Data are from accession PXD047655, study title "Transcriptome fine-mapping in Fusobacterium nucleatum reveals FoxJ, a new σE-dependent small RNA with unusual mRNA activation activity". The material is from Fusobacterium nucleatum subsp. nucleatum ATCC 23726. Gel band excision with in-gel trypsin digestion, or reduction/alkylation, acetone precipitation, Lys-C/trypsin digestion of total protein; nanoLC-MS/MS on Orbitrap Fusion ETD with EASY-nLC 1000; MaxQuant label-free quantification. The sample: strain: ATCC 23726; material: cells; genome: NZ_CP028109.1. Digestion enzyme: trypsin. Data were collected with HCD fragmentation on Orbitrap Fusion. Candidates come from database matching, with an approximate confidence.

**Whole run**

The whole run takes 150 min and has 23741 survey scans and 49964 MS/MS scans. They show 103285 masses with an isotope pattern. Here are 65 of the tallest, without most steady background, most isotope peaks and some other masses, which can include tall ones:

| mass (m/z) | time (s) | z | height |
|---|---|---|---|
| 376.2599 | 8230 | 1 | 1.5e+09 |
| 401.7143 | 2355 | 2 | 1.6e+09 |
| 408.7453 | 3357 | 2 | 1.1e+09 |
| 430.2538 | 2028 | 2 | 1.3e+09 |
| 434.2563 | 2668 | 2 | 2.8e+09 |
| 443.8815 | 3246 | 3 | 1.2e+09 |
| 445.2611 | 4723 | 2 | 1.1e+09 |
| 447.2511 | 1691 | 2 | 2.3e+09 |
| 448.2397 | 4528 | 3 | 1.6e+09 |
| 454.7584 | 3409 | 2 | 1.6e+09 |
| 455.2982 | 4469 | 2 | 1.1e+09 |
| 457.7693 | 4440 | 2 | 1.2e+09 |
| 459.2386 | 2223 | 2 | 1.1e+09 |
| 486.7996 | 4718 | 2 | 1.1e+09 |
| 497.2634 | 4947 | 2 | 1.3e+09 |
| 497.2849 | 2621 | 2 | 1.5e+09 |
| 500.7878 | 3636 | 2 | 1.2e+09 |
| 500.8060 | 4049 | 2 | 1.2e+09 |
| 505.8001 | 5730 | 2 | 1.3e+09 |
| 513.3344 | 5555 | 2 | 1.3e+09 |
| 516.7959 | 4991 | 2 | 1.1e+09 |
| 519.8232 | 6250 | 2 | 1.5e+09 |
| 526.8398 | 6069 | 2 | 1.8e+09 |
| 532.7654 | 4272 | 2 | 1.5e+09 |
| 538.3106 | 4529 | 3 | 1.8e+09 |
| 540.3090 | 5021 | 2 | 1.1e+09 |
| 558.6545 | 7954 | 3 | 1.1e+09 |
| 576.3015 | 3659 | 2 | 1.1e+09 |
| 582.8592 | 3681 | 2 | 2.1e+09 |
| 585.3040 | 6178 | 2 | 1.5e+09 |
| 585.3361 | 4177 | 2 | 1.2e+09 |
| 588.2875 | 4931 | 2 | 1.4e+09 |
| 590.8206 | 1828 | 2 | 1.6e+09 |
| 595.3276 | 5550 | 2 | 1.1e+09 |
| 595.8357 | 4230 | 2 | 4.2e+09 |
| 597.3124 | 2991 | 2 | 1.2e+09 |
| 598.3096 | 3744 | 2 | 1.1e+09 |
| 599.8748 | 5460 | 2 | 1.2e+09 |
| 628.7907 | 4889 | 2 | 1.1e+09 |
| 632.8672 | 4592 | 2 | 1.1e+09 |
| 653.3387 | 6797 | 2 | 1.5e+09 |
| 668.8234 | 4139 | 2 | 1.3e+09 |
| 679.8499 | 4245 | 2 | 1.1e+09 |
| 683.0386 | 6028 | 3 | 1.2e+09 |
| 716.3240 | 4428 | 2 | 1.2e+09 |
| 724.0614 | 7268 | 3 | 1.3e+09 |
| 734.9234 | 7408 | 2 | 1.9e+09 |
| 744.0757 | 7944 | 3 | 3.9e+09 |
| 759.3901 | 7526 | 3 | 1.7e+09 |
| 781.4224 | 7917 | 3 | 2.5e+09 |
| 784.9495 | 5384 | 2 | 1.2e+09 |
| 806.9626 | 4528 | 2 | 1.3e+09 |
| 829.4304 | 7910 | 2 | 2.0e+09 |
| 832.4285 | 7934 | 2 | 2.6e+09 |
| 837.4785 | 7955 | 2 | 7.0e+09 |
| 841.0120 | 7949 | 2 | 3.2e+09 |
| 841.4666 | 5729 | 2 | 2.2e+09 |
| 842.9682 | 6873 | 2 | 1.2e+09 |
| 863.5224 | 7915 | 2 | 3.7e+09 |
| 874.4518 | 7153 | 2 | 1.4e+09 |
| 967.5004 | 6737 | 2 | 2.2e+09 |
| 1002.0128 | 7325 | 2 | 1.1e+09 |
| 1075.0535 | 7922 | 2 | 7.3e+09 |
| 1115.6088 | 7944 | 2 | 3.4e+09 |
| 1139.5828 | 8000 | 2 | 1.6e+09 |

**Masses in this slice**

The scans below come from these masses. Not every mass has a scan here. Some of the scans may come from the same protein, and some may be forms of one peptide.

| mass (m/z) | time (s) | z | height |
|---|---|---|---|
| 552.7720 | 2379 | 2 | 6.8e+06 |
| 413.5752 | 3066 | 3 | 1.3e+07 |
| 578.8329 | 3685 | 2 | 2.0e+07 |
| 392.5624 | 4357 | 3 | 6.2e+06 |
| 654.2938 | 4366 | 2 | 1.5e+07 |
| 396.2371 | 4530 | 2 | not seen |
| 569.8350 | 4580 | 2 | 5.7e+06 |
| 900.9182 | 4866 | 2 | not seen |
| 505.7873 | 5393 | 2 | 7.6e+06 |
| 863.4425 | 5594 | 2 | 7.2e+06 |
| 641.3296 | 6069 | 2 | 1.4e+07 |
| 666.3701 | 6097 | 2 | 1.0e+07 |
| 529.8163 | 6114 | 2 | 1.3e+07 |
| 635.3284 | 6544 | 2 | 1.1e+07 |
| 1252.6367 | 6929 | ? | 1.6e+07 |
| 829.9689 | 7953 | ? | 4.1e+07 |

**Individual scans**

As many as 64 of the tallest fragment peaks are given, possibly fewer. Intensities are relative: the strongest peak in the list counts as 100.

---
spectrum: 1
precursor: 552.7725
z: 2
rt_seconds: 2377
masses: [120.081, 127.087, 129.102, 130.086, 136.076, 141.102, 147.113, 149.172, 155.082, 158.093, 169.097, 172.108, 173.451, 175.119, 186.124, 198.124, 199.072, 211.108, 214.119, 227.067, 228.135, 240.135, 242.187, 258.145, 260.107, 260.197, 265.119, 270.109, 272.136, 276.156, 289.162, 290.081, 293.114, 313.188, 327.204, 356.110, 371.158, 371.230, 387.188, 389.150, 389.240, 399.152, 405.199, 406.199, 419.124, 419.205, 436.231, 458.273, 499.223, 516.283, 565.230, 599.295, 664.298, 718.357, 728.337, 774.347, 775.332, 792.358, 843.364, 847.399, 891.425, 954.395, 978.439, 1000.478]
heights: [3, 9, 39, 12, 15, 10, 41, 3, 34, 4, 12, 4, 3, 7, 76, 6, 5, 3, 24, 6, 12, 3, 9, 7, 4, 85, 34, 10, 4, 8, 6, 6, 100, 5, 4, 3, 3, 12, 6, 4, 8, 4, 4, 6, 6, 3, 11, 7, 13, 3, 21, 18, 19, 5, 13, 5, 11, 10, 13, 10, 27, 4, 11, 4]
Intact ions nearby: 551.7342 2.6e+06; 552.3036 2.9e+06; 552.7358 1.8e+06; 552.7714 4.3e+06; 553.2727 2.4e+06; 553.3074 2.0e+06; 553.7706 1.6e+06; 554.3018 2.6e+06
Ion assignments: 147.113 -> y1+ +K, 276.156 -> y2+ +E, 405.199 -> y3+ +E, 565.230 -> y4+ +C[Carbamidomethyl], 664.298 -> y5+ +V, 792.358 -> y6+ +Q, 891.425 -> y7+ +V, 214.119 -> b2+ +NV, 313.188 -> b3+ +V, 129.102 -> y1-H2O+, 130.086 -> y1-NH3+, 258.145 -> y2-H2O+, 387.188 -> y3-H2O+, 774.347 -> y6-H2O+, 775.332 -> y6-NH3+, 186.124 -> a2+, 327.204 -> internal VVQ, 389.150 -> internal VC[Carbamidomethyl]E, 419.124 -> internal C[Carbamidomethyl]EE
ID: NVVQVC[Carbamidomethyl]EEK 99%
Another precursor seems to contribute: KMEMEPVSR (2+), giving 175.119 -> y1+, 458.273 -> y4+, 718.357 -> y6+, 847.399 -> y7+, 978.439 -> y8+

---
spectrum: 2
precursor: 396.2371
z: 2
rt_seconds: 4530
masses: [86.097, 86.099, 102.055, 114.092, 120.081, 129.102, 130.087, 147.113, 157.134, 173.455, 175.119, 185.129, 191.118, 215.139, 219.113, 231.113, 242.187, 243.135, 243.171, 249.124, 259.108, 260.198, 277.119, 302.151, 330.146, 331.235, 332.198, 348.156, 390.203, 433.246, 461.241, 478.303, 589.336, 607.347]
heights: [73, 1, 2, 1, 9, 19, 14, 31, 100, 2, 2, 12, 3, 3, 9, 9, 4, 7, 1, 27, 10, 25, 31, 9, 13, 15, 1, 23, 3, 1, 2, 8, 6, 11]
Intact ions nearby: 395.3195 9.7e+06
Ion assignments: 147.113 -> y1+ +K, 260.198 -> y2+ +L, 331.235 -> y3+ +A, 478.303 -> y4+ +F, 607.347 -> y5+ +E, 185.129 -> b2+ +AI, 461.241 -> b4+ +EF, 129.102 -> y1-H2O+, 130.087 -> y1-NH3+, 242.187 -> y2-H2O+, 243.171 -> y2-NH3+, 589.336 -> y5-H2O+, 157.134 -> a2+, 433.246 -> a4+, 191.118 -> internal FA-CO, 215.139 -> internal IE-CO, 219.113 -> internal FA, 243.135 -> internal IE, 249.124 -> internal EF-CO, 259.108 -> internal EF-H2O, 277.119 -> internal EF, 330.146 -> internal EFA-H2O, 332.198 -> internal FAL, 348.156 -> internal EFA, 390.203 -> internal IEF, 86.097 -> immonium L/I, 102.055 -> immonium E, 120.081 -> immonium F
ID: AIEFALK 99%

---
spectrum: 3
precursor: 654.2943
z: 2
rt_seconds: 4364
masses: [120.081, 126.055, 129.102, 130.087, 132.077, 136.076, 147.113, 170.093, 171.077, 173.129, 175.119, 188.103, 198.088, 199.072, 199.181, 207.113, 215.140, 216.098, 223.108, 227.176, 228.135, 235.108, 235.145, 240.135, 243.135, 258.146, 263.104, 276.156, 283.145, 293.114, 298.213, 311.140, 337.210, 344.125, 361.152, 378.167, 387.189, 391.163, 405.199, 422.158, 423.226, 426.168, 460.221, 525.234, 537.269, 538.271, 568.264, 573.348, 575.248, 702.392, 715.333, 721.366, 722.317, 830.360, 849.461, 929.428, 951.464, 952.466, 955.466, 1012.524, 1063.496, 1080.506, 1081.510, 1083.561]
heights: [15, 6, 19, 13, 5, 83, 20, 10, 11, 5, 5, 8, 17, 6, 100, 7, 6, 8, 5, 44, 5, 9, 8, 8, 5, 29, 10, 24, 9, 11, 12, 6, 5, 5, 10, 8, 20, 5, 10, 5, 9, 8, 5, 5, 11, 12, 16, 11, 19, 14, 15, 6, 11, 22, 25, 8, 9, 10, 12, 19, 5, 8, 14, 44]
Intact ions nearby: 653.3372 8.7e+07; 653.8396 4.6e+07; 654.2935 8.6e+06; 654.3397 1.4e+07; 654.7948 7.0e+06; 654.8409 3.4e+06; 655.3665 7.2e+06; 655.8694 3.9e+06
Ion assignments: 147.113 -> y1+ +K, 276.156 -> y2+ +E, 405.199 -> y3+ +E, 568.264 -> y4+ +Y, 715.333 -> y5+ +F, 830.360 -> y6+ +D, 929.428 -> y7+ +V, 216.098 -> b2+ +QS, 129.102 -> y1-H2O+, 130.087 -> y1-NH3+, 258.146 -> y2-H2O+, 387.189 -> y3-H2O+, 198.088 -> b2-H2O+, 199.072 -> b2-NH3+, 361.152 -> b3-H2O+, 460.221 -> b4-H2O+, 575.248 -> b5-H2O+, 722.317 -> b6-H2O+, 188.103 -> a2+, 378.167 -> internal YVD, 422.158 -> internal YEE, 426.168 -> internal DFY, 525.234 -> internal YVDF, 120.081 -> immonium F, 136.076 -> immonium Y
ID: QSYVDFYEEK 99%

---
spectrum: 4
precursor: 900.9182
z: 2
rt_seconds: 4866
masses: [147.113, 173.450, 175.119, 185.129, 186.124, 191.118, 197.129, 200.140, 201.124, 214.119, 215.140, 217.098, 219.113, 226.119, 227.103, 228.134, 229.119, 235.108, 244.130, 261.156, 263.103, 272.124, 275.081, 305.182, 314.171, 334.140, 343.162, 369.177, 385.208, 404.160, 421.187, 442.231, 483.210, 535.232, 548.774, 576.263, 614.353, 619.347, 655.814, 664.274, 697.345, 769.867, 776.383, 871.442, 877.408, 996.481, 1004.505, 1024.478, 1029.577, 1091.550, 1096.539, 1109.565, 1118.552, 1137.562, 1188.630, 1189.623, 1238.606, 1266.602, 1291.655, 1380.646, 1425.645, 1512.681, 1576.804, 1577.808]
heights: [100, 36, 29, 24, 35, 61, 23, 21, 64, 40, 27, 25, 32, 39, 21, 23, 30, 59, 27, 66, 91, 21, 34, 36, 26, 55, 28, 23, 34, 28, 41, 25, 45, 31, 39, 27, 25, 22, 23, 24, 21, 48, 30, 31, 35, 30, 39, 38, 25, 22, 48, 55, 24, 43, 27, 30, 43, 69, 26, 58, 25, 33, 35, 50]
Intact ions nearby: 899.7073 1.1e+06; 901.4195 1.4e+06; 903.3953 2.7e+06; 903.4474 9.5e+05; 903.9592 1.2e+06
Ion assignments: 147.113 -> y1+ +K, 261.156 -> y2+ +N, 421.187 -> y3+ +C[Carbamidomethyl], 535.232 -> y4+ +N, 664.274 -> y5+ +E, 655.814 -> y10++, 1425.645 -> y11+ +D, 769.867 -> y12++ +I, 263.103 -> b2+ +FD, 877.408 -> b7+, 1024.478 -> b8+ +F, 1137.562 -> b9+ +I, 1266.602 -> b10+ +E, 1380.646 -> b11+ +N, 244.130 -> y2-NH3+, 404.160 -> y3-NH3+, 235.108 -> a2+, 996.481 -> a8+, 1109.565 -> a9+, 1238.606 -> a10+
ID: FDIDETRFIENC[Carbamidomethyl]NK 99%

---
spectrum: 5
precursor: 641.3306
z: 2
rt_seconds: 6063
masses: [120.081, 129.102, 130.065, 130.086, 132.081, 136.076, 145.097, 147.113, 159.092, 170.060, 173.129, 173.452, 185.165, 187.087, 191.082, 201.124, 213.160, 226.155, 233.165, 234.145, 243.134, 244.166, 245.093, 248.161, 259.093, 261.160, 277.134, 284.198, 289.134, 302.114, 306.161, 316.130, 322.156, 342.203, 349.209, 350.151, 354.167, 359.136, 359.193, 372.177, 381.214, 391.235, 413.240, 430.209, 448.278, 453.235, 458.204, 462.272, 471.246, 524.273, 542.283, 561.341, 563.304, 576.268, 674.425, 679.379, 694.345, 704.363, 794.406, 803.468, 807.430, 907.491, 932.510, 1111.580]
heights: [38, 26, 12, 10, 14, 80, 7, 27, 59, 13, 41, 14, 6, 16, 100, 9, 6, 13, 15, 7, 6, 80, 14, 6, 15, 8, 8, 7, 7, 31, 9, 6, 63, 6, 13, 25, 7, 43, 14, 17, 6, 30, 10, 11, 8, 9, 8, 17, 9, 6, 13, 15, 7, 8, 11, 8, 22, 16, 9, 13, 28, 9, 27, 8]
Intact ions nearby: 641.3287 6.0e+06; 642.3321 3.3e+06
Ion assignments: 147.113 -> y1+ +K, 244.166 -> y2+ +P, 391.235 -> y3+ +F, 462.272 -> y4+ +A, 561.341 -> y5+ +V, 674.425 -> y6+ +I, 803.468 -> y7+ +E, 932.510 -> y8+ +E, 350.151 -> b2+ +YW, 129.102 -> y1-H2O+, 130.086 -> y1-NH3+, 226.155 -> y2-H2O+, 322.156 -> a2+, 185.165 -> internal IV-CO, 213.160 -> internal IV, 243.134 -> internal EI, 259.093 -> internal EE, 284.198 -> internal IVA, 316.130 -> internal WE, 342.203 -> internal EIV, 354.167 -> internal EEI-H2O, 372.177 -> internal EEI, 413.240 -> internal EIVA, 471.246 -> internal EEIV, 120.081 -> immonium F, 136.076 -> immonium Y, 159.092 -> immonium W
ID: YWEEIVAFPK 99%

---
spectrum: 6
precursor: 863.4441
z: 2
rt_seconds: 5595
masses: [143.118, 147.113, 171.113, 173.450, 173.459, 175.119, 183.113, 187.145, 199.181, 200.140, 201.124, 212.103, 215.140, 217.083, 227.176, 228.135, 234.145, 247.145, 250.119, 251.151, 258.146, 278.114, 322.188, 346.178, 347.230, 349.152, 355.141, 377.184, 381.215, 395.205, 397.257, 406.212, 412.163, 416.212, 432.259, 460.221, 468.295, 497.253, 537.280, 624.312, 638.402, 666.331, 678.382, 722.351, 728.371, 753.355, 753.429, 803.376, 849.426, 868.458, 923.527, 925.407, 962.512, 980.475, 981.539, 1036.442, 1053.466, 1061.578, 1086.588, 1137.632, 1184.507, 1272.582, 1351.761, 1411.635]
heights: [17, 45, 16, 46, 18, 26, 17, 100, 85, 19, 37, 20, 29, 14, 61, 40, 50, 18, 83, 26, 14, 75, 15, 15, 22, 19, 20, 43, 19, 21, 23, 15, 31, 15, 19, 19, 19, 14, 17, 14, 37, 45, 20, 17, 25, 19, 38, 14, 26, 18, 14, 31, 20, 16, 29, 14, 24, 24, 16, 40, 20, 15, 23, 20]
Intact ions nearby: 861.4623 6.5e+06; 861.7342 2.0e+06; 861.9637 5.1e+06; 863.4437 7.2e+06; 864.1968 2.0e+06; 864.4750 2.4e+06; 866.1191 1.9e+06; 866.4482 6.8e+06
Ion assignments: 147.113 -> y1+ +K, 234.145 -> y2+ +S, 381.215 -> y3+ +F, 980.475 -> y8+, 1272.582 -> y10+ +YE, 227.176 -> b2+ +II, 199.181 -> a2+
ID: IIINYENEENLFSK 75% / KYNAYYSFQTILSK 10%
Different peptides fit this precursor.

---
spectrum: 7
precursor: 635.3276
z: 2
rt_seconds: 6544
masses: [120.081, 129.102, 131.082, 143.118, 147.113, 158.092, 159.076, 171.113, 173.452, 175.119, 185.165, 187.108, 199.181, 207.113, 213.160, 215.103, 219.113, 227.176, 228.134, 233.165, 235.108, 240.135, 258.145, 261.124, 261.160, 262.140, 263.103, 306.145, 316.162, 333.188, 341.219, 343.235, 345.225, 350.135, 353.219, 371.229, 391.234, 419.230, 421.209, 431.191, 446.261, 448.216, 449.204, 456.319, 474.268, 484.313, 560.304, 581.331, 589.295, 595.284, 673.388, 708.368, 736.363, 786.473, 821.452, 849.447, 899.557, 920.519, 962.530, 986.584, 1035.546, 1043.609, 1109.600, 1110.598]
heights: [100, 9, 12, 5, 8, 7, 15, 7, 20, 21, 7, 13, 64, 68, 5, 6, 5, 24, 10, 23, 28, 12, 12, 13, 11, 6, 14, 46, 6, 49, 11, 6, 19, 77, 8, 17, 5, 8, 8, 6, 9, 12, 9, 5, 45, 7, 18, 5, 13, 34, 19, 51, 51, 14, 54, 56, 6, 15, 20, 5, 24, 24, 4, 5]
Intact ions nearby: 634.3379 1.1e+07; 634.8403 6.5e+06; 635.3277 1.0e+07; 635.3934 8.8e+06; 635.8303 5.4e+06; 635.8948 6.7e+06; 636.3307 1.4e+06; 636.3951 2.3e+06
Ion assignments: 175.119 -> y1+ +R, 333.188 -> y3+ +TG, 448.216 -> y4+ +D, 595.284 -> y5+ +F, 708.368 -> y6+ +L, 821.452 -> y7+ +L, 920.519 -> y8+ +V, 1035.546 -> y9+ +D, 235.108 -> b2+ +SF, 350.135 -> b3+ +D, 449.204 -> b4+ +V, 158.092 -> y1-NH3+, 316.162 -> y3-NH3+, 431.191 -> b4-H2O+, 207.113 -> a2+, 421.209 -> a4+, 131.082 -> internal TG-CO, 159.076 -> internal TG, 185.165 -> internal VL-CO, 187.108 -> internal DV-CO, 213.160 -> internal VL, 215.103 -> internal DV, 233.165 -> internal LF-CO, 261.160 -> internal LF, 263.103 -> internal FD, 120.081 -> immonium F
ID: SFDVLLFDTGR 99%
Another precursor seems to contribute: ILGSLLINIADK (2+), giving 147.113 -> y1+, 227.176 -> b2+, 262.140 -> y2+, 371.229 -> b4+, 446.261 -> y4+, 484.313 -> b5+, 560.304 -> y5+, 673.388 -> y6+, 786.473 -> y7+, 899.557 -> y8+, 986.584 -> y9+, 1043.609 -> y10+

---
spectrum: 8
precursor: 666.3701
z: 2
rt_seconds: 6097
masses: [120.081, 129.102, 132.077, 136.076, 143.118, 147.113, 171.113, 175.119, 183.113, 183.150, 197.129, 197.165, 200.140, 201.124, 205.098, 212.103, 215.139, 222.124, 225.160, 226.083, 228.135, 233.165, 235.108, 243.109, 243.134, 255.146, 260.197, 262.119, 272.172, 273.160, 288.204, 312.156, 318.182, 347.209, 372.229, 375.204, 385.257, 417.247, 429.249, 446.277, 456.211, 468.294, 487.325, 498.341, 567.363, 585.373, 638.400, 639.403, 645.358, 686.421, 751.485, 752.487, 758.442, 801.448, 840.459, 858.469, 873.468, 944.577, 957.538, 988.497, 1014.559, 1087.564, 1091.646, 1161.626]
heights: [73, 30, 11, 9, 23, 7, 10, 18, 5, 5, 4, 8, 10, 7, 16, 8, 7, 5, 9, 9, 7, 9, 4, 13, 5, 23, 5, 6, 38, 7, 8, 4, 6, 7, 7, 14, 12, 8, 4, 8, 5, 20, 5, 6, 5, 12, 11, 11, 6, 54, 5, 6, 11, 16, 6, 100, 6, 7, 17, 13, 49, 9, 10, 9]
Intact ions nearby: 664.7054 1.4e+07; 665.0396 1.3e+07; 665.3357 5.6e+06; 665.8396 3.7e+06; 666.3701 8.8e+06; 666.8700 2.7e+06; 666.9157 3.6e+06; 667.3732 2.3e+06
Ion assignments: 175.119 -> y1+ +R, 272.172 -> y2+ +P, 385.257 -> y3+ +I, 498.341 -> y4+ +I, 585.373 -> y5+ +S, 686.421 -> y6+ +T, 801.448 -> y7+ +D, 858.469 -> y8+ +G, 957.538 -> y9+ +V, 1014.559 -> y10+ +G, 1161.626 -> y11+ +F, 171.113 -> b2+ +GL, 318.182 -> b3+ +F, 375.204 -> b4+ +G, 255.146 -> y2-NH3+, 567.363 -> y5-H2O+, 840.459 -> y8-H2O+, 143.118 -> a2+, 347.209 -> a4+, 183.113 -> internal SI-H2O, 201.124 -> internal SI, 205.098 -> internal FG, 120.081 -> immonium F
ID: GLFGVGDTSIIPR 99%

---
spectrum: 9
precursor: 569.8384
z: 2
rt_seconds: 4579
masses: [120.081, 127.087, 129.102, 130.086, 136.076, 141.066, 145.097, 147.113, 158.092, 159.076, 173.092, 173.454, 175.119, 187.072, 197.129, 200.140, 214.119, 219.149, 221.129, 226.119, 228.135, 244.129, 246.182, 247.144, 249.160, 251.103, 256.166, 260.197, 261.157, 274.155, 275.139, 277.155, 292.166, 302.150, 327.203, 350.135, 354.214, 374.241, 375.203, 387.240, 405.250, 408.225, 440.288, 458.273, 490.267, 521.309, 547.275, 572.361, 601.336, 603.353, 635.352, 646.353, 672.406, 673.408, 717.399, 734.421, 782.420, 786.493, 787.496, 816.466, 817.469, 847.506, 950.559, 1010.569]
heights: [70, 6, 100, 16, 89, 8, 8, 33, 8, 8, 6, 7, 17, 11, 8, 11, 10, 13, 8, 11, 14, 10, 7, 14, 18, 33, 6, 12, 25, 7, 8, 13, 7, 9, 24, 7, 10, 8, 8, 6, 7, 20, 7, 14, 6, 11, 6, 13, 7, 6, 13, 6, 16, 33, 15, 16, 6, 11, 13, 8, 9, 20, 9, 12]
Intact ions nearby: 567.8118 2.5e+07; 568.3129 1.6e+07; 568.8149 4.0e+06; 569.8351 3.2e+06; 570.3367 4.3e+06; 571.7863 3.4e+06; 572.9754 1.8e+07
Ion assignments: 147.113 -> y1+ +K, 261.157 -> y2+ +N, 408.225 -> y3+ +F, 521.309 -> y4+ +L, 635.352 -> y5+ +N, 734.421 -> y6+ +V, 847.506 -> y7+ +I, 1010.569 -> y8+ +Y, 292.166 -> b2+ +KY, 405.250 -> b3+ +I, 129.102 -> y1-H2O+, 130.086 -> y1-NH3+, 244.129 -> y2-NH3+, 717.399 -> y6-NH3+, 274.155 -> b2-H2O+, 275.139 -> b2-NH3+, 387.240 -> b3-H2O+, 601.336 -> b5-NH3+, 200.140 -> internal NL-CO, 214.119 -> internal VN, 228.135 -> internal NL, 249.160 -> internal YI-CO, 277.155 -> internal YI, 327.203 -> internal IVN, 375.203 -> internal NLF, 440.288 -> internal IVNL, 490.267 -> internal YIVN, 120.081 -> immonium F, 136.076 -> immonium Y
ID: KYIVNLFNK 90%

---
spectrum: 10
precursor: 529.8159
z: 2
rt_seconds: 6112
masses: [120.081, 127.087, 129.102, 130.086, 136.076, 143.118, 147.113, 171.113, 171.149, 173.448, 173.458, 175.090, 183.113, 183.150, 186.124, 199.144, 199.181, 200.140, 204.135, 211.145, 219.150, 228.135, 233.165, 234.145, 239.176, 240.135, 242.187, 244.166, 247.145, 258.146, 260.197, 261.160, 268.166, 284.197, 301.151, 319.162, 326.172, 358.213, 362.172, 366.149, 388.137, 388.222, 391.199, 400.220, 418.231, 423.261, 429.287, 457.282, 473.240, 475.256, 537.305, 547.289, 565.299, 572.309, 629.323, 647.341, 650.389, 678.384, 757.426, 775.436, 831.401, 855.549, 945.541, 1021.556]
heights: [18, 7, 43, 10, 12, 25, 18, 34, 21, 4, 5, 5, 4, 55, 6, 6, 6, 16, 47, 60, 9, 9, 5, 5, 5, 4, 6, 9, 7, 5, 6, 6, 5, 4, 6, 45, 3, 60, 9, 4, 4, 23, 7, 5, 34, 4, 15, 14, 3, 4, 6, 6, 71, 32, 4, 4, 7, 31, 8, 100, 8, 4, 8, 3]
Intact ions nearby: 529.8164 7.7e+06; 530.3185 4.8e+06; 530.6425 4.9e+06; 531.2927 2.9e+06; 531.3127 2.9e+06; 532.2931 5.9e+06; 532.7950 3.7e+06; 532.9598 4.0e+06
Ion assignments: 147.113 -> y1+ +K, 204.135 -> y2+ +G, 319.162 -> y3+ +D, 418.231 -> y4+ +V, 565.299 -> y5+ +F, 678.384 -> y6+ +L, 775.436 -> y7+ +P, 388.222 -> y7++, 945.541 -> y9+ +GI, 171.113 -> b2+ +IG, 284.197 -> b3+ +I, 129.102 -> y1-H2O+, 130.086 -> y1-NH3+, 186.124 -> y2-H2O+, 301.151 -> y3-H2O+, 400.220 -> y4-H2O+, 547.289 -> y5-H2O+, 757.426 -> y7-H2O+, 143.118 -> a2+, 183.150 -> internal IP-CO, 211.145 -> internal IP, 219.150 -> internal FV-CO, 233.165 -> internal LF-CO, 247.145 -> internal FV, 261.160 -> internal LF, 268.166 -> internal GIP, 358.213 -> internal PLF, 362.172 -> internal FVD, 457.282 -> internal PLFV, 475.256 -> internal LFVD, 572.309 -> internal PLFVD, 120.081 -> immonium F
ID: IGIPLFVDGK 99%
Another precursor seems to contribute: VVLKEEEILNYLK (3+), giving 199.144 -> b2+, 260.197 -> y2+, 423.261 -> y3+, 537.305 -> y4+, 650.389 -> y5+, 1021.556 -> y8+

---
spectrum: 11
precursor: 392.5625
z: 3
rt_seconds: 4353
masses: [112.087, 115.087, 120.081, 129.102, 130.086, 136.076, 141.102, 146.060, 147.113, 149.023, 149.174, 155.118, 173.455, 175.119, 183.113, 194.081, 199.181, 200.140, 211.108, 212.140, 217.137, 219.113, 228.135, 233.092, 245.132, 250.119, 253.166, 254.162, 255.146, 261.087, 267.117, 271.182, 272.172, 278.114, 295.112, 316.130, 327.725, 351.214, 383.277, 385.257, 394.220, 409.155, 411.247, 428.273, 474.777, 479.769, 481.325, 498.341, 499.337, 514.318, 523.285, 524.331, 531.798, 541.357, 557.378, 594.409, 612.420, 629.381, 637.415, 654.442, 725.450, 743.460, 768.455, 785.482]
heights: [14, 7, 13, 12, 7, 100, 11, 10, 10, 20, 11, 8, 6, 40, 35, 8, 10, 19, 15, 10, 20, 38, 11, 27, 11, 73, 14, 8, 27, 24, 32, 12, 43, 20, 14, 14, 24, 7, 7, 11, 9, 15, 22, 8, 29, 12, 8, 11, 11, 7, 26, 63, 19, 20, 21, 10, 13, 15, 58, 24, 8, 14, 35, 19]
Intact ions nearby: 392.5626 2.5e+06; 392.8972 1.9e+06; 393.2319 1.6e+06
Ion assignments: 175.119 -> y1+ +R, 272.172 -> y2+ +P, 428.273 -> y3+ +R, 541.357 -> y4+ +I, 271.182 -> y4++, 654.442 -> y5+ +I, 327.725 -> y5++, 785.482 -> y6+ +M, 474.777 -> y7++ +Y, 531.798 -> y8++ +N, 228.135 -> b2+ +LN, 254.162 -> y2-H2O+, 255.146 -> y2-NH3+, 411.247 -> y3-NH3+, 524.331 -> y4-NH3+, 637.415 -> y5-NH3+, 768.455 -> y6-NH3+, 523.285 -> y8-NH3++, 211.108 -> b2-NH3+, 200.140 -> a2+, 217.137 -> internal MI-CO, 245.132 -> internal MI, 250.119 -> internal NY-CO, 267.117 -> internal YM-CO, 278.114 -> internal NY, 295.112 -> internal YM, 383.277 -> internal IIR, 409.155 -> internal NYM, 514.318 -> internal MIIR, 112.087 -> immonium R-NH3, 136.076 -> immonium Y
ID: LNYMIIRPR 99%

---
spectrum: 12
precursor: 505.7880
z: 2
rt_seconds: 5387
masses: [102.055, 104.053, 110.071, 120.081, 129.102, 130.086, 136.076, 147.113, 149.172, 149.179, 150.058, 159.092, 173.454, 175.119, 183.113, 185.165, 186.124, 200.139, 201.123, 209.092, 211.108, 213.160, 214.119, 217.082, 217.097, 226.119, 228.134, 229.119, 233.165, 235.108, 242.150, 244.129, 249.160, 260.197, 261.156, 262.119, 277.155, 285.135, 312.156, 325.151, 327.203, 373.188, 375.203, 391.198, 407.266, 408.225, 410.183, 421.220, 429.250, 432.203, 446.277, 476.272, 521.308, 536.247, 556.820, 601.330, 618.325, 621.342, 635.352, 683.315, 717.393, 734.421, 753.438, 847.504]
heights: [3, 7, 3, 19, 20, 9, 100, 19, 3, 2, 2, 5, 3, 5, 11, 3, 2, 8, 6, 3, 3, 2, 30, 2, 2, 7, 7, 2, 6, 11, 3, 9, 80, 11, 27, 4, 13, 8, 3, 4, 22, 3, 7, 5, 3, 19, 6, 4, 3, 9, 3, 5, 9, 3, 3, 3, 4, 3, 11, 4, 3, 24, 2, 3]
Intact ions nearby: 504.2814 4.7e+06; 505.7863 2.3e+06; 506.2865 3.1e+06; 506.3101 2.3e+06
Compared with scan 9, this peptide measures about 128.10 Da lighter. The peaks in common include that scan's y1+, y2+, y3+, y4+, y5+, y6+ and y7+. Moved by the same mass: scan 9's b3+ to 277.155 (b2+ here).
Ion assignments: 147.113 -> y1+ +K, 261.156 -> y2+ +N, 408.225 -> y3+ +F, 521.308 -> y4+ +L, 635.352 -> y5+ +N, 734.421 -> y6+ +V, 847.504 -> y7+ +I, 277.155 -> b2+ +YI, 129.102 -> y1-H2O+, 130.086 -> y1-NH3+, 244.129 -> y2-NH3+, 391.198 -> y3-NH3+, 618.325 -> y5-NH3+, 717.393 -> y6-NH3+, 249.160 -> a2+, 185.165 -> internal IV-CO, 186.124 -> internal VN-CO, 200.139 -> internal NL-CO, 213.160 -> internal IV, 214.119 -> internal VN, 228.134 -> internal NL, 262.119 -> internal FN, 327.203 -> internal IVN, 375.203 -> internal NLF, 120.081 -> immonium F, 136.076 -> immonium Y
ID: YIVNLFNK 99%

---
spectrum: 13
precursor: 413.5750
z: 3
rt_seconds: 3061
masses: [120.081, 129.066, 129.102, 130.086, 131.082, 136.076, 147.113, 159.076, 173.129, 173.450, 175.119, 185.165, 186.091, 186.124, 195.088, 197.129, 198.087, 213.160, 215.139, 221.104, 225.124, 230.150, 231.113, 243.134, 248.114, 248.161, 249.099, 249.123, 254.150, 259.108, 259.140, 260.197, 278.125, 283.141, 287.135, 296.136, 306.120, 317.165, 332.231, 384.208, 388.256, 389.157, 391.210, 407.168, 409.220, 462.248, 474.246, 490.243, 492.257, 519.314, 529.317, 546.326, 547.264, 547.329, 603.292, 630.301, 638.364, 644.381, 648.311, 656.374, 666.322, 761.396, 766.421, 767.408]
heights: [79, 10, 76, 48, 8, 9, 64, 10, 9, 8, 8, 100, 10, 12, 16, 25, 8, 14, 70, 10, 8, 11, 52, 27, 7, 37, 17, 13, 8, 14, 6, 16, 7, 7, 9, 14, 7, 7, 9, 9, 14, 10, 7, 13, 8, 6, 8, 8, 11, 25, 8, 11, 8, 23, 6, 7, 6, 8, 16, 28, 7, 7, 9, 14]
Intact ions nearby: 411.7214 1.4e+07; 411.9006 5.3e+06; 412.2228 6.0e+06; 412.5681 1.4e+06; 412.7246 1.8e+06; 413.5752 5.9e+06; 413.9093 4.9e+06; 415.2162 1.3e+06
Ion assignments: 147.113 -> y1+ +K, 248.161 -> y2+ +T, 519.314 -> y5+ +GTI, 656.374 -> y6+ +H, 213.160 -> b2+ +VI, 129.102 -> y1-H2O+, 130.086 -> y1-NH3+, 230.150 -> y2-H2O+, 638.364 -> y6-H2O+, 766.421 -> y7-H2O+, 767.408 -> y7-NH3+, 384.208 -> y7-NH3++, 185.165 -> a2+, 278.125 -> internal HGT-H2O, 296.136 -> internal HGT, 409.220 -> internal HGTI
ID: VIEIQHGTITK 99%

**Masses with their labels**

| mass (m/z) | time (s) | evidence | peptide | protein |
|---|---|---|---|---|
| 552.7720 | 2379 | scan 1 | NVVQVC[Carbamidomethyl]EEK | NAD dependent epimerase/dehydratase family protein (D5RCT0) |
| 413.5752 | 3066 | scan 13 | VIEIQHGTITK | Capsule polysaccharide biosynthesis protein (D5RFG4) |
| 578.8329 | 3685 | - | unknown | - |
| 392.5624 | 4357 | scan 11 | LNYMIIRPR | NAD dependent epimerase/dehydratase family protein (D5RCT0) |
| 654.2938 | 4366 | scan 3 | QSYVDFYEEK | Capsule polysaccharide biosynthesis protein (D5RFG4) |
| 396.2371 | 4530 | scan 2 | AIEFALK | Capsule polysaccharide biosynthesis protein (D5RFG4) |
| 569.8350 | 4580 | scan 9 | KYIVNLFNK | Capsule polysaccharide biosynthesis protein (D5RFG4) |
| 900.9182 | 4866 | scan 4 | FDIDETRFIENC[Carbamidomethyl]NK | Capsule polysaccharide biosynthesis protein (D5RFG4) |
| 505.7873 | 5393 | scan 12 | YIVNLFNK | Capsule polysaccharide biosynthesis protein (D5RFG4) |
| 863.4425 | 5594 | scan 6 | IIINYENEENLFSK (uncertain) | Capsule polysaccharide biosynthesis protein (D5RFG4), if the peptide is right |
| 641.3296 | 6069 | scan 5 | YWEEIVAFPK | Capsule polysaccharide biosynthesis protein (D5RFG4) |
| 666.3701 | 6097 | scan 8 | GLFGVGDTSIIPR | NAD dependent epimerase/dehydratase family protein (D5RCT0) |
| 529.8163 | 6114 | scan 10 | IGIPLFVDGK | NAD dependent epimerase/dehydratase family protein (D5RCT0) |
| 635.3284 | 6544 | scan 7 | SFDVLLFDTGR | Capsule polysaccharide biosynthesis protein (D5RFG4) |
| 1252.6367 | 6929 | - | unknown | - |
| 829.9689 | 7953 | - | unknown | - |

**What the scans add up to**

- Scans 1, 8, 10 and 11: 4 peptides of NAD dependent epimerase/dehydratase family protein (HMPREF0397_1015, D5RCT0). These scans cover residues 95-103, 155-176 and 184-193 of its 328 residues.
- Scans 2, 3, 4, 5, 7, 9, 12 and 13: 8 peptides of Capsule polysaccharide biosynthesis protein (HMPREF0397_1949, D5RFG4). These scans cover residues 74-82, 86-96, 168-181, 249-259, 285-294, 339-345 and 433-442 of its 470 residues. Scan 6 may belong here too.